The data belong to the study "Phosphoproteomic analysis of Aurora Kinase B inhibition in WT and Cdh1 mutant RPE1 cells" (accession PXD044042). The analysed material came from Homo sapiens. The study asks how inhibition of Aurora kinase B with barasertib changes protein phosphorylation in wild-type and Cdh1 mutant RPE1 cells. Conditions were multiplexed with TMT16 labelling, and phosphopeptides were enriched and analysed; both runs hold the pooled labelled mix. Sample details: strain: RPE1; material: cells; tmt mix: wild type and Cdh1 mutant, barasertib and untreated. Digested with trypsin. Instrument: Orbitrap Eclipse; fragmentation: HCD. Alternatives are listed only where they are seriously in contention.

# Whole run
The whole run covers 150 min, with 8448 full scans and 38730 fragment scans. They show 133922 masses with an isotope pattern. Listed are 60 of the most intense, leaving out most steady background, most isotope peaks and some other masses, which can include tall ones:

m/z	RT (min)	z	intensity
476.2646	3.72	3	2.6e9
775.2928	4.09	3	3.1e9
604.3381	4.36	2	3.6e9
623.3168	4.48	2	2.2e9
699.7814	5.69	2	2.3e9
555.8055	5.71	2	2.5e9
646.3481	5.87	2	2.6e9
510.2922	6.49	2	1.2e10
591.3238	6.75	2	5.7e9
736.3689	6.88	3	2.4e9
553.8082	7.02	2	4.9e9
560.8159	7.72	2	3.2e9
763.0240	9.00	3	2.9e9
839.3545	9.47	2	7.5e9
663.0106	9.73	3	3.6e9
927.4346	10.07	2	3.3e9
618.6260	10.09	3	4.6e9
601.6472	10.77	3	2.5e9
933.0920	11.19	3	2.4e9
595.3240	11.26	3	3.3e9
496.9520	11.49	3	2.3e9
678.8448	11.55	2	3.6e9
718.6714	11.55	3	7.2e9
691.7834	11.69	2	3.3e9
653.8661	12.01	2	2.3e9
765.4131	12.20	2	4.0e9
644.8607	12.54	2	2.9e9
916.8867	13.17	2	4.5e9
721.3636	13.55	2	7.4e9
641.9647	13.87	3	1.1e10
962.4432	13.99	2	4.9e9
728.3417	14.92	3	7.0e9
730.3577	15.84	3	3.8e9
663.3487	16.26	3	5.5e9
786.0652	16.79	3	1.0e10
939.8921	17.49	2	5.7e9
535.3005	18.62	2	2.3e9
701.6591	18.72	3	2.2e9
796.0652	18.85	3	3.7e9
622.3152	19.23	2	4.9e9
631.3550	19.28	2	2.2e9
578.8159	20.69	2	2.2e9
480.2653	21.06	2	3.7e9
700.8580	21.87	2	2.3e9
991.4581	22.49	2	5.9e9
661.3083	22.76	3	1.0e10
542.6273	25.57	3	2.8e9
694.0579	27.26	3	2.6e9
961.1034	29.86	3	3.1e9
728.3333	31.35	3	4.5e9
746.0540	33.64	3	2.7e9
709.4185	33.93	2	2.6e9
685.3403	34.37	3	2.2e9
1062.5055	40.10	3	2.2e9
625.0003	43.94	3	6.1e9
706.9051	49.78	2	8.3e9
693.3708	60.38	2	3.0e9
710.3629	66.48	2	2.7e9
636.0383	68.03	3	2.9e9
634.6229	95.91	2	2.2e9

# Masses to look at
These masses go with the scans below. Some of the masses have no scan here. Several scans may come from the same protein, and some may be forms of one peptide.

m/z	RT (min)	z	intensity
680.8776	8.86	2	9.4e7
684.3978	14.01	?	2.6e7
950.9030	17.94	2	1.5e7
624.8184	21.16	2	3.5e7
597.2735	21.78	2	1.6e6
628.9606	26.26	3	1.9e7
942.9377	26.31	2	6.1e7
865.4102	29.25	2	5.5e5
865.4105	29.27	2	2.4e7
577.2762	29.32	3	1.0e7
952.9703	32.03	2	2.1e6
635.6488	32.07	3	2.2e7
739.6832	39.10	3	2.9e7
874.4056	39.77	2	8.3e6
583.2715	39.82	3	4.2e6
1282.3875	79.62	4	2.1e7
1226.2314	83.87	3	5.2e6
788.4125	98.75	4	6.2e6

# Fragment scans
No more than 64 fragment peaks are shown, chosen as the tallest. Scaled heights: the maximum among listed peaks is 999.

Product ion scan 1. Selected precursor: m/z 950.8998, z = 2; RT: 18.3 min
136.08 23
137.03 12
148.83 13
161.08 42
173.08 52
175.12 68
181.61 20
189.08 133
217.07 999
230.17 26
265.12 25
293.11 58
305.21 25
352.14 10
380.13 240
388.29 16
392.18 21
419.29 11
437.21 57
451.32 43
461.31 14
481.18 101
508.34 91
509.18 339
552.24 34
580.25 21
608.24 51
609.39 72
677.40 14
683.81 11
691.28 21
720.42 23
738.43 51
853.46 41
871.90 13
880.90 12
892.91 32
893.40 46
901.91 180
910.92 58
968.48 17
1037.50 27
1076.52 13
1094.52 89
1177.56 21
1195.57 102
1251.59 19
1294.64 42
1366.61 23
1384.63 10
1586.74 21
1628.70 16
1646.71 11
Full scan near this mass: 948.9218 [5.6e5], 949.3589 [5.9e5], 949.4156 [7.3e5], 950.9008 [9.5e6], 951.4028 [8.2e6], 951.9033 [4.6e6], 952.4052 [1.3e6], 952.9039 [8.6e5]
Annotation: 175.12 -> y1 +R, 437.21 -> y3 +FD, 552.24 -> y4 +D, 461.31 -> b1 +[+304.2071]-R, 677.40 -> b3-H3PO4, 1251.59 -> b9-H3PO4, 1366.61 -> b10-H3PO4, 683.81 -> b10-H3PO4++, 1628.70 -> b12-H3PO4, 901.91 -> p-H3PO4++, 305.21 -> whole tag
Peptide call: [+304.2071]-RFS[+79.9663]SGGEEDDFDR - weak, 60%; else [+304.2071]-RFSS[+79.9663]GGEEDDFDR - very weak, 30%
Localization is not certain.
Protein: Actin-binding LIM protein 3 (ABLIM3, O94929)

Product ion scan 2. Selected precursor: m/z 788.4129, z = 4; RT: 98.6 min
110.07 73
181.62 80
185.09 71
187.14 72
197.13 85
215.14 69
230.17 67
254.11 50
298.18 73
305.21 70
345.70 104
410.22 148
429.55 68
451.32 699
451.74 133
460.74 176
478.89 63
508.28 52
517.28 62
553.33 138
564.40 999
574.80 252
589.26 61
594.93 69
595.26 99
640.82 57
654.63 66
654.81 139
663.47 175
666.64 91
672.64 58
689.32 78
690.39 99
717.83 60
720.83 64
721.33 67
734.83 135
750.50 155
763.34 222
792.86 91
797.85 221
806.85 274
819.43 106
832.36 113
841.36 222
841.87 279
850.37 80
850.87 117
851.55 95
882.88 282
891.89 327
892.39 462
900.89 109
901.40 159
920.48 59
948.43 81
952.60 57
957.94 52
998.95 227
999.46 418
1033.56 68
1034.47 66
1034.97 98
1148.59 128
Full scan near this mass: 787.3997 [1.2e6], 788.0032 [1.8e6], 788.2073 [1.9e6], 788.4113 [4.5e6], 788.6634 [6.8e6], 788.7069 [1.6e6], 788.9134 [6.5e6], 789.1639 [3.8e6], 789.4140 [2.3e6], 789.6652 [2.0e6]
Annotation: 451.32 -> y1 +K[+304.2071], 564.40 -> y2 +L, 663.47 -> y3 +V, 750.50 -> y4 +S, 851.55 -> y5 +T, 952.60 -> y6 +T, 553.33 -> b2 +[+304.2071]-TF, 690.39 -> b3 +H, 345.70 -> b3++, 819.43 -> b4 +E, 410.22 -> b4++, 920.48 -> b5 +T, 460.74 -> b5++, 1033.56 -> b6 +L, 517.28 -> b6++, 1148.59 -> b7 +D, 574.80 -> b7++, 654.81 -> b8++ +C[+57.0215], 734.83 -> b9++ +C[+57.0215], 763.34 -> b10++ +G, 806.85 -> b11++ +S, 850.37 -> b12++ +S, 900.89 -> b13++ +T, 451.74 -> b5-H2O++, 508.28 -> b6-H2O++, 797.85 -> b11-H2O++, 841.36 -> b12-H2O++, 891.89 -> b13-H2O++, 948.43 -> b14-H2O++, 998.95 -> b15-H2O++, 1034.47 -> b16-H2O++, 187.14 -> int(TL-CO), 197.13 -> int(TL-H2O), 215.14 -> int(TL), 110.07 -> imm(H), 305.21 -> whole tag, 841.87 -> b12-H2O++ iso1, 850.87 -> b12++ iso1, 892.39 -> b13-H2O++ iso1, 901.40 -> b13++ iso1, 999.46 -> b15-H2O++ iso1, 1034.97 -> b16-H2O++ iso1
Peptide call: [+304.2071]-TFHETLDC[+57.0215]C[+57.0215]GSSTLTALTTSVLK[+304.2071] - very strong, 99%
Protein: CD81 antigen (CD81, P60033)

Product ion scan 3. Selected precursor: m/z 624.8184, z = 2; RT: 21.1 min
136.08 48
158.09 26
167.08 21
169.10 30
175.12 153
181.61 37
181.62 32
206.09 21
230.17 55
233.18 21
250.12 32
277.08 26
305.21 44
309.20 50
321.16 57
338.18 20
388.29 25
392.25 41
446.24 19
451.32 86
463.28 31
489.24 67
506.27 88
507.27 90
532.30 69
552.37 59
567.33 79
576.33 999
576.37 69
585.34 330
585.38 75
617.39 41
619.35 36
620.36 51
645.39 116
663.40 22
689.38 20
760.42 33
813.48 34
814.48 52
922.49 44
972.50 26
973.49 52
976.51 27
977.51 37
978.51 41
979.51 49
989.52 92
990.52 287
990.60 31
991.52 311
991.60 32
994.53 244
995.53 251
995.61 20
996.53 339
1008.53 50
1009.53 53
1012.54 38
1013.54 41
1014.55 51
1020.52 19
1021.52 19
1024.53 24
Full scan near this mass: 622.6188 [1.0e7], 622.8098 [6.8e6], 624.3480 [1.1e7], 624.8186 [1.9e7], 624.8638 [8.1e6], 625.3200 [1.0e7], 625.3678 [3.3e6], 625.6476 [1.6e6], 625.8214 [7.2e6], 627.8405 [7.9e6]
Annotation: 175.12 -> y1 +R, 338.18 -> y2 +Y, 506.27 -> y4 +PA, 619.35 -> y5 +L, 392.25 -> b1 +[+304.2071]-S, 463.28 -> b2 +A, 158.09 -> y1-NH3, 321.16 -> y2-NH3, 489.24 -> y4-NH3, 532.30 -> b3-H3PO4, 645.39 -> b4-H3PO4, 813.48 -> b6-H3PO4, 136.08 -> imm(Y), 305.21 -> whole tag
Peptide call: [+304.2071]-SAS[+79.9663]LPAYR - strong, 90%
Protein: Actin-binding LIM protein 3 (ABLIM3, O94929)

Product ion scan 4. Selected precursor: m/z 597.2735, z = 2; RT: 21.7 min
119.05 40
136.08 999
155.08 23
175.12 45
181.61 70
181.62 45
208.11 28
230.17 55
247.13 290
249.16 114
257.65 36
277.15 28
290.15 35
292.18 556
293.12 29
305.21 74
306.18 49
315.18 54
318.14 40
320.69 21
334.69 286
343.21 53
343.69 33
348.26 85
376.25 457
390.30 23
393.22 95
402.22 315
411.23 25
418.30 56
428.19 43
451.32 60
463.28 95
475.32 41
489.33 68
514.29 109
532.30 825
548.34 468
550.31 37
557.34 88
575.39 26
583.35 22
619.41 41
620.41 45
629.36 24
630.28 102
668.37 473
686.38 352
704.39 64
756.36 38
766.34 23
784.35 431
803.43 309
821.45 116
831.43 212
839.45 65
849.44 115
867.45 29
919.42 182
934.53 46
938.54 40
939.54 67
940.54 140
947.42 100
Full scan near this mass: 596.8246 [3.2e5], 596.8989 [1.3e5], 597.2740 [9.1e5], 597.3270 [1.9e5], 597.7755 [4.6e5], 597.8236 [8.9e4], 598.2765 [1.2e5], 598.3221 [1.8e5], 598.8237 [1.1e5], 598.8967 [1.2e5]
Annotation: 247.13 -> y2 +ID, 376.25 -> b1 +[+304.2071]-A, 463.28 -> b2 +S, 630.28 -> b3 +S[+79.9663], 784.35 -> b5 +PG, 947.42 -> b6 +Y, 532.30 -> b3-H3PO4, 629.36 -> b4-H3PO4, 686.38 -> b5-H3PO4, 766.34 -> b5-H2O, 849.44 -> b6-H3PO4, 348.26 -> a1, 756.36 -> a5, 919.42 -> a6, 155.08 -> int(PG), 249.16 -> int(YI-CO), 277.15 -> int(YI), 318.14 -> int(PGY), 136.08 -> imm(Y), 305.21 -> whole tag
Peptide call: [+304.2071]-ASS[+79.9663]PGYID - very strong, 99%
Protein: Actin-binding LIM protein 3 (ABLIM3, O94929)

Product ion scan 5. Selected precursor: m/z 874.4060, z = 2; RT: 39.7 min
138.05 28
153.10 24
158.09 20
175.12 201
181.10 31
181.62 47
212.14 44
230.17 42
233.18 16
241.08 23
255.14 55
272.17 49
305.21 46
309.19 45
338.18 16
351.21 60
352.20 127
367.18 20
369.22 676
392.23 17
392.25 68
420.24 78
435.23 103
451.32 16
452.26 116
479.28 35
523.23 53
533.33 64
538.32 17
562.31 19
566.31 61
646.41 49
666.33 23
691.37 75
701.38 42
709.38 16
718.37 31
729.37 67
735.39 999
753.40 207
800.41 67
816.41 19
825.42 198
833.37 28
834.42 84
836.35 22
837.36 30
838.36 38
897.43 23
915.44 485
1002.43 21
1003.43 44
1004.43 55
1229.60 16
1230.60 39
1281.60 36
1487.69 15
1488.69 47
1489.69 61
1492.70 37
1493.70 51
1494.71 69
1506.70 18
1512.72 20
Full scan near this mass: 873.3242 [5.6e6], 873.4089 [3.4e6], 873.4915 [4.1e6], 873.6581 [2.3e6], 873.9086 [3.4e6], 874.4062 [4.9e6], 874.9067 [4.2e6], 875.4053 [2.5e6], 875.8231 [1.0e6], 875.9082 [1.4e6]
Annotation: 175.12 -> y1 +R, 272.17 -> y2 +P, 369.22 -> y3 +P, 833.37 -> y6 +PWT[+79.9663], 392.25 -> b1 +[+304.2071]-S, 479.28 -> b2 +S, 566.31 -> b3 +S, 729.37 -> b4 +Y, 800.41 -> b5 +A, 915.44 -> b6 +D, 158.09 -> y1-NH3, 255.14 -> y2-NH3, 351.21 -> y3-H2O, 352.20 -> y3-NH3, 452.26 -> y4-H3PO4, 735.39 -> y6-H3PO4, 897.43 -> b6-H2O, 1281.60 -> b9-H3PO4, 538.32 -> a3, 701.38 -> a4, 825.42 -> p-H3PO4++, 305.21 -> whole tag
Peptide call: [+304.2071]-SSSYADPWT[+79.9663]PPR - very strong, 99%
Protein: Actin-binding LIM protein 3 (ABLIM3, O94929)

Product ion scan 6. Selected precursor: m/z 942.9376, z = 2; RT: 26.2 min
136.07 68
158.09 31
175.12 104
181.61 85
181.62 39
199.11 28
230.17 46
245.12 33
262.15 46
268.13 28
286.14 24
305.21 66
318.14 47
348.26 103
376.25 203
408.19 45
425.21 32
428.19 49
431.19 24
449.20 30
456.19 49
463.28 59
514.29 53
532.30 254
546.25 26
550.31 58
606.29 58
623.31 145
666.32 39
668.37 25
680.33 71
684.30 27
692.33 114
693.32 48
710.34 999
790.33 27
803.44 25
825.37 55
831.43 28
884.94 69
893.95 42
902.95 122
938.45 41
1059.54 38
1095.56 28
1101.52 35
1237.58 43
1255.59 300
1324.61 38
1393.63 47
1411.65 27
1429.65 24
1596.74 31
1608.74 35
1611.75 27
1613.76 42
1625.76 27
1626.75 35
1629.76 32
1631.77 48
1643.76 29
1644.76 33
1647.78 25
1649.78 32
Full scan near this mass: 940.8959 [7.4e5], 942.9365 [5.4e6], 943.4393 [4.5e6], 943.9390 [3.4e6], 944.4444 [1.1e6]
Against scan 4, the neutral mass is about 691.33 Da heavier. Recurring here: that scan's b1 and b2. Moved by the same mass: that scan's y2 to 938.45 (y8 here).
Annotation: 175.12 -> y1 +R, 262.15 -> y2 +S, 425.21 -> y3 +Y, 623.31 -> y5 +PT, 710.34 -> y6 +S, 825.37 -> y7 +D, 938.45 -> y8 +I, 1101.52 -> y9 +Y, 1255.59 -> y11 +PG, 376.25 -> b1 +[+304.2071]-A, 463.28 -> b2 +S, 158.09 -> y1-NH3, 245.12 -> y2-NH3, 408.19 -> y3-NH3, 606.29 -> y5-NH3, 692.33 -> y6-H2O, 693.32 -> y6-NH3, 1237.58 -> y11-H2O, 1324.61 -> y12-H3PO4, 1411.65 -> y13-H3PO4, 532.30 -> b3-H3PO4, 348.26 -> a1, 893.95 -> p-H3PO4++, 199.11 -> int(PT), 268.13 -> int(SPT-H2O), 286.14 -> int(SPT), 318.14 -> int(PGY), 449.20 -> int(GYID), 546.25 -> int(PGYID), 136.07 -> imm(Y), 305.21 -> whole tag
Peptide call: [+304.2071]-ASS[+79.9663]PGYIDSPTYSR - very strong, 99%
Protein: Actin-binding LIM protein 3 (ABLIM3, O94929)

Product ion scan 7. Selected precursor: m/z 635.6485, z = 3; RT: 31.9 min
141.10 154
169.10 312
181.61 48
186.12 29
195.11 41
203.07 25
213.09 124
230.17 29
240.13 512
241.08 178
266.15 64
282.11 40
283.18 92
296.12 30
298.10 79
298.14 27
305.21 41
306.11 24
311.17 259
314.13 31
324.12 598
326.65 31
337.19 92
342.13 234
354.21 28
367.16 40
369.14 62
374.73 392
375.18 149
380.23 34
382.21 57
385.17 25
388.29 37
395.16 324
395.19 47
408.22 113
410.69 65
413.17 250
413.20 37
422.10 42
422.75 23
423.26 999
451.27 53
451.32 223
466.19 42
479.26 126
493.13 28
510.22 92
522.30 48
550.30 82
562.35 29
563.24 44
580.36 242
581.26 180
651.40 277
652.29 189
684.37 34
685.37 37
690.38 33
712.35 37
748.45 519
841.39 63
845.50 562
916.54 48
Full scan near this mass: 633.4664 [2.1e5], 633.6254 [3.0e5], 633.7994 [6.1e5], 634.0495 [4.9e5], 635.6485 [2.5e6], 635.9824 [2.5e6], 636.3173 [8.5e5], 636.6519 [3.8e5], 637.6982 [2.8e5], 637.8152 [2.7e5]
Annotation: 451.32 -> y1 +K[+304.2071], 580.36 -> y2 +E, 651.40 -> y3 +A, 748.45 -> y4 +P, 374.73 -> y4++, 845.50 -> y5 +P, 423.26 -> y5++, 916.54 -> y6 +A, 562.35 -> y2-H2O, 241.08 -> b2-H3PO4, 342.13 -> b3-H3PO4, 422.10 -> b3-H2O, 413.17 -> b4-H3PO4, 493.13 -> b4-H2O, 510.22 -> b5-H3PO4, 581.26 -> b6-H3PO4, 652.29 -> b7-H3PO4, 141.10 -> int(AP-CO), 169.10 -> int(AP), 195.11 -> int(PP), 240.13 -> int(APA), 266.15 -> int(APP), 298.14 -> int(PAE), 311.17 -> int(APAA), 337.19 -> int(PAAP), 395.19 -> int(PPAE), 408.22 -> int(PAAPA), 479.26 -> int(PAAPAA), 305.21 -> whole tag
Peptide call: [+42.0106]-S[+79.9663]ETAPAAPAAAPPAEK[+304.2071] - strong, 95%
Protein: Histone H1.2 (H1-2, P16403)

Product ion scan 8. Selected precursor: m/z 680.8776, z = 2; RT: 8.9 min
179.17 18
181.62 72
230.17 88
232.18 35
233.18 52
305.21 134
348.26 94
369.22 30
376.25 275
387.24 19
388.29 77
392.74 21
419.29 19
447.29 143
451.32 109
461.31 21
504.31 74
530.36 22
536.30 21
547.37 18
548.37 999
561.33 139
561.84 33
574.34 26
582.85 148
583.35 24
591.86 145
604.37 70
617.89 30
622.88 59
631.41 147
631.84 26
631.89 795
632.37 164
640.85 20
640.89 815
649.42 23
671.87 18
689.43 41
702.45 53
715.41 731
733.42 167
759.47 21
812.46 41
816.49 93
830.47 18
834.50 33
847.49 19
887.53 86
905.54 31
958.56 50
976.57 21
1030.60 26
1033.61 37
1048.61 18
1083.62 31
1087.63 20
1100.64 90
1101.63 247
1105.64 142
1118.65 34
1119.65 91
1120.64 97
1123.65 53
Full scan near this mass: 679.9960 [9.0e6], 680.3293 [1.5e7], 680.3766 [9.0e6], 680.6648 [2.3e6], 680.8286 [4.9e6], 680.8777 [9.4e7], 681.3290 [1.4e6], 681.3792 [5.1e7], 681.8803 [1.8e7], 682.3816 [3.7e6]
Annotation: 451.32 -> y1 +K[+304.2071], 548.37 -> y2 +P, 376.25 -> b1 +[+304.2071]-A, 447.29 -> b2 +A, 504.31 -> b3 +G, 561.33 -> b4 +G, 632.37 -> b5 +A, 530.36 -> y2-H2O, 631.41 -> y3-H3PO4, 702.45 -> y4-H3PO4, 759.47 -> y5-H3PO4, 816.49 -> y6-H3PO4, 887.53 -> y7-H3PO4, 715.41 -> b6-H3PO4, 812.46 -> b7-H3PO4, 348.26 -> a1, 419.29 -> a2, 604.37 -> a5, 631.89 -> p-H3PO4++, 671.87 -> p-H2O++, 305.21 -> whole tag
Peptide call: [+304.2071]-AAGGAT[+79.9663]PK[+304.2071] - very strong, 99%
Protein: Histone H1.2 (H1-2, P16403)

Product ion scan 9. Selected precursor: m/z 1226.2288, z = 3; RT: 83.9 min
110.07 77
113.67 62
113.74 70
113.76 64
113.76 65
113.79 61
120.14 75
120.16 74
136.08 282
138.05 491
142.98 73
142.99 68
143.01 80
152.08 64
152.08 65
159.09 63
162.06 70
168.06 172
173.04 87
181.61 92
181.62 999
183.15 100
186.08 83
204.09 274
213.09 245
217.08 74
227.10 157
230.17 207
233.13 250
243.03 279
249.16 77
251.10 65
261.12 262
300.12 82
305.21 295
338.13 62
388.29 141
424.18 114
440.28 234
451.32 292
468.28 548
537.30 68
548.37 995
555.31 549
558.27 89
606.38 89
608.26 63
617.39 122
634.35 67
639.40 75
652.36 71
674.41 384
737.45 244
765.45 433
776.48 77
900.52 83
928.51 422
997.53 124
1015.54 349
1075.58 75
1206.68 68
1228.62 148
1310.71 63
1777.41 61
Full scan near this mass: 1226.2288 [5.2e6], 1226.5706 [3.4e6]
Annotation: 451.32 -> y1 +K[+304.2071], 548.37 -> y2 +P, 468.28 -> b1 +[+304.2071]-Y, 555.31 -> b2 +S, 652.36 -> b3 +P, 765.45 -> b4 +I, 928.51 -> b5 +Y, 1015.54 -> b6 +S, 617.39 -> y3-H3PO4, 674.41 -> y4-H3PO4, 1075.58 -> y7-H3PO4, 537.30 -> b2-H2O, 634.35 -> b3-H2O, 997.53 -> b6-H2O, 440.28 -> a1, 737.45 -> a4, 900.52 -> a5, 213.09 -> int(PD), 217.08 -> int(SE), 233.13 -> int(PY-CO), 251.10 -> int(YS), 261.12 -> int(PY), 300.12 -> int(SPD), 424.18 -> int(PYY), 110.07 -> imm(H), 136.08 -> imm(Y), 159.09 -> imm(W), 305.21 -> whole tag
Peptide call: [+304.2071]-YSPIYSPDPYYASESEYWTYHGS[+79.9663]PK[+304.2071] at M+1 - strong, 90%
Protein: Actin-binding LIM protein 3 (ABLIM3, O94929)

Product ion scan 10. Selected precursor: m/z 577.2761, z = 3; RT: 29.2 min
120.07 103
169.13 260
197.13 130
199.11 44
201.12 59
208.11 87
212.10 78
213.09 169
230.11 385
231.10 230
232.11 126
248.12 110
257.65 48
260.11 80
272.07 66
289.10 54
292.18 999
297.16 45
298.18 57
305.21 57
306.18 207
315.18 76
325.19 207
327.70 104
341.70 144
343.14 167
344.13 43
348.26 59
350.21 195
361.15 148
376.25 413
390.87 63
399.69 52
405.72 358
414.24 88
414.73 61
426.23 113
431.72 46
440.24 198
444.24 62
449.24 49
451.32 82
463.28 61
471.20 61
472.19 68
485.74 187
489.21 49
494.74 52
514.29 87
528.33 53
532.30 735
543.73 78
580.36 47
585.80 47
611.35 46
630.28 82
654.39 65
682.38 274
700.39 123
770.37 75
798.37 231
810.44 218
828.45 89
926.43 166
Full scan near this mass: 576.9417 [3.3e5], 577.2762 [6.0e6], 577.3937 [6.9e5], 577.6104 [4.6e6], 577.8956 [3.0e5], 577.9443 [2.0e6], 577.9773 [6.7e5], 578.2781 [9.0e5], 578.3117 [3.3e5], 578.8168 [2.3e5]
Annotation: 120.07 -> y1 +T, 248.12 -> y2 +Q, 444.24 -> y4 +PV, 376.25 -> b1 +[+304.2071]-A, 463.28 -> b2 +S, 630.28 -> b3 +S[+79.9663], 798.37 -> b5 +PA, 926.43 -> b6 +Q, 230.11 -> y2-H2O, 231.10 -> y2-NH3, 426.23 -> y4-H2O, 532.30 -> b3-H3PO4, 700.39 -> b5-H3PO4, 828.45 -> b6-H3PO4, 348.26 -> a1, 770.37 -> a5, 297.16 -> int(PAQ), 298.18 -> int(VTP), 325.19 -> int(PVQ), 343.14 -> int(C[+57.0215]VT-H2O), 361.15 -> int(C[+57.0215]VT), 489.21 -> int(QC[+57.0215]VT), 305.21 -> whole tag
Peptide call: [+304.2071]-ASS[+79.9663]PAQC[+57.0215]VTPVQT - very strong, 99%
Protein: Phosphatidylinositol-3,5-bisphosphate 3-phosphatase MTMR2 (MTMR2, Q13614)

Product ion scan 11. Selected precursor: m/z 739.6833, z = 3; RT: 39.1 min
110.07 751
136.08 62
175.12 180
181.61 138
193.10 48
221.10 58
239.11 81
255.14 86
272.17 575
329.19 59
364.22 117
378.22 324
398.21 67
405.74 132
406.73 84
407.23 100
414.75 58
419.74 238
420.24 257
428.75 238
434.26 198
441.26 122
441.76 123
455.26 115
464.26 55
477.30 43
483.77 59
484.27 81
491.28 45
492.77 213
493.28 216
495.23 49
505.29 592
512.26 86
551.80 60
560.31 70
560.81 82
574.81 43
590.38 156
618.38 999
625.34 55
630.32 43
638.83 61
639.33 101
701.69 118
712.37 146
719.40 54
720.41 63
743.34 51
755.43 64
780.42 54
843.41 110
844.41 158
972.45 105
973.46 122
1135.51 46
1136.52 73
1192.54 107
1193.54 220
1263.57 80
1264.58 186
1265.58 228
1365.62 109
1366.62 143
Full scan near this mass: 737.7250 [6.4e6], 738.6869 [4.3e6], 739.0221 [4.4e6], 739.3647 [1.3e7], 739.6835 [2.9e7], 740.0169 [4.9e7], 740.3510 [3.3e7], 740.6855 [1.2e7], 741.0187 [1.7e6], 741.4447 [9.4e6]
Annotation: 175.12 -> y1 +R, 272.17 -> y2 +P, 434.26 -> b1 +[+304.2071]-E, 505.29 -> b2 +A, 618.38 -> b3 +L, 755.43 -> b4 +H, 378.22 -> b4++, 428.75 -> b5++ +T, 464.26 -> b6++ +A, 492.77 -> b7++ +G, 638.83 -> b9++ +YE, 255.14 -> y2-NH3, 398.21 -> y4-H3PO4, 512.26 -> y5-H3PO4, 625.34 -> y6-H3PO4, 712.37 -> y7-H3PO4, 843.41 -> y8-H3PO4, 972.45 -> y9-H3PO4, 1135.51 -> y10-H3PO4, 1192.54 -> y11-H3PO4, 1263.57 -> y12-H3PO4, 419.74 -> b5-H2O++, 455.26 -> b6-H2O++, 483.77 -> b7-H2O++, 477.30 -> a2, 590.38 -> a3, 221.10 -> int(HT-H2O), 239.11 -> int(HT), 110.07 -> imm(H), 136.08 -> imm(Y), 420.24 -> b5-H2O++ iso1, 493.28 -> b7++ iso1, 973.46 -> y9-H3PO4 iso1
Peptide call: [+304.2071]-EALHTAGYEMSLNGS[+79.9663]PR - very strong, 99%
Protein: Actin-binding LIM protein 3 (ABLIM3, O94929)

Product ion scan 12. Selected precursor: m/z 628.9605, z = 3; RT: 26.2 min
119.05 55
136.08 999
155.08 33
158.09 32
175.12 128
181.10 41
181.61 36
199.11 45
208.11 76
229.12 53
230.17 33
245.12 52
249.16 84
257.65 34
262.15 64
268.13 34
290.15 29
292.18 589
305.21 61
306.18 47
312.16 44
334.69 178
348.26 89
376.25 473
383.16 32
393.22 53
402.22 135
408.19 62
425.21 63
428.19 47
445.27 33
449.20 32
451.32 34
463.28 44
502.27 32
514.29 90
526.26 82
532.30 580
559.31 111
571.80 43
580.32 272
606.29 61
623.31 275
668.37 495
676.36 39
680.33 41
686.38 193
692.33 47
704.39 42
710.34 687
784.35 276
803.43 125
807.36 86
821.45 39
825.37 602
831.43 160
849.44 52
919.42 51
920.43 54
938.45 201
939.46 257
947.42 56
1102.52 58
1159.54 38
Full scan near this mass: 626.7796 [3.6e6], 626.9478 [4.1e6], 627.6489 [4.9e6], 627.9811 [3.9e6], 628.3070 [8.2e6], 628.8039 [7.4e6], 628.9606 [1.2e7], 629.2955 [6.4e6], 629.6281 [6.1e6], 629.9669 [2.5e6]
Same neutral mass as scan 6, in a different charge state and at about the same time. The peaks in common include that scan's b2, y1, y2, y3, y5, y6, y7 and y8.
Annotation: 175.12 -> y1 +R, 262.15 -> y2 +S, 425.21 -> y3 +Y, 526.26 -> y4 +T, 623.31 -> y5 +P, 312.16 -> y5++, 710.34 -> y6 +S, 825.37 -> y7 +D, 938.45 -> y8 +I, 376.25 -> b1 +[+304.2071]-A, 463.28 -> b2 +S, 784.35 -> b5 +S[+79.9663]PG, 947.42 -> b6 +Y, 158.09 -> y1-NH3, 245.12 -> y2-NH3, 408.19 -> y3-NH3, 606.29 -> y5-NH3, 692.33 -> y6-H2O, 807.36 -> y7-H2O, 445.27 -> b2-H2O, 532.30 -> b3-H3PO4, 686.38 -> b5-H3PO4, 849.44 -> b6-H3PO4, 348.26 -> a1, 919.42 -> a6, 155.08 -> int(PG), 181.10 -> int(PT-H2O), 199.11 -> int(PT), 229.12 -> int(ID), 449.20 -> int(GYID), 136.08 -> imm(Y), 305.21 -> whole tag
Peptide call: [+304.2071]-ASS[+79.9663]PGYIDSPTYSR - very strong, 99%
Protein: Actin-binding LIM protein 3 (ABLIM3, O94929)

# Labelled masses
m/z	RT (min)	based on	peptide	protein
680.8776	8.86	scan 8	[+304.2071]-AAGGAT[+79.9663]PK[+304.2071]	H1-2
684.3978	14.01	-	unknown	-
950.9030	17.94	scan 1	[+304.2071]-RFS[+79.9663]SGGEEDDFDR (site uncertain)	ABLIM3
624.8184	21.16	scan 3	[+304.2071]-SAS[+79.9663]LPAYR	ABLIM3
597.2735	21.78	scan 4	[+304.2071]-ASS[+79.9663]PGYID	ABLIM3
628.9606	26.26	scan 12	[+304.2071]-ASS[+79.9663]PGYIDSPTYSR	ABLIM3
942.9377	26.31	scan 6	[+304.2071]-ASS[+79.9663]PGYIDSPTYSR	ABLIM3
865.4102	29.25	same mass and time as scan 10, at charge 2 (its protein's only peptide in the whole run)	[+304.2071]-ASS[+79.9663]PAQC[+57.0215]VTPVQT	MTMR2 (rests on one peptide)
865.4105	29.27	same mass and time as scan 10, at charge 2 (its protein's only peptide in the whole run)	[+304.2071]-ASS[+79.9663]PAQC[+57.0215]VTPVQT	MTMR2 (rests on one peptide)
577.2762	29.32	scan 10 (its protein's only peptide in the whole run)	[+304.2071]-ASS[+79.9663]PAQC[+57.0215]VTPVQT	MTMR2 (rests on one peptide)
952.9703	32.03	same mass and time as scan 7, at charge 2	[+42.0106]-S[+79.9663]ETAPAAPAAAPPAEK[+304.2071]	H1-2
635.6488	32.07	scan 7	[+42.0106]-S[+79.9663]ETAPAAPAAAPPAEK[+304.2071]	H1-2
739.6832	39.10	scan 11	[+304.2071]-EALHTAGYEMSLNGS[+79.9663]PR	ABLIM3
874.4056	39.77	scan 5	[+304.2071]-SSSYADPWT[+79.9663]PPR	ABLIM3
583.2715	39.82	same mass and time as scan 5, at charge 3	[+304.2071]-SSSYADPWT[+79.9663]PPR	ABLIM3
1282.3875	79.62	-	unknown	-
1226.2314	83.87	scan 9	[+304.2071]-YSPIYSPDPYYASESEYWTYHGS[+79.9663]PK[+304.2071] at M+1	ABLIM3
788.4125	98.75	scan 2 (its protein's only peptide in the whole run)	[+304.2071]-TFHETLDC[+57.0215]C[+57.0215]GSSTLTALTTSVLK[+304.2071]	CD81 (rests on one peptide)

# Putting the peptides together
- Scans 1, 3, 4, 5, 6, 9, 11 and 12: 7 peptides of Actin-binding LIM protein 3 (ABLIM3, O94929). These scans cover residues 371-384, 471-495, 501-513, 535-546, 553-569 and 583-590 of its 683 residues.
- Scans 7 and 8: 2 peptides of Histone H1.2 (H1-2, P16403). These scans cover residues 2-17 and 141-148 of its 213 residues.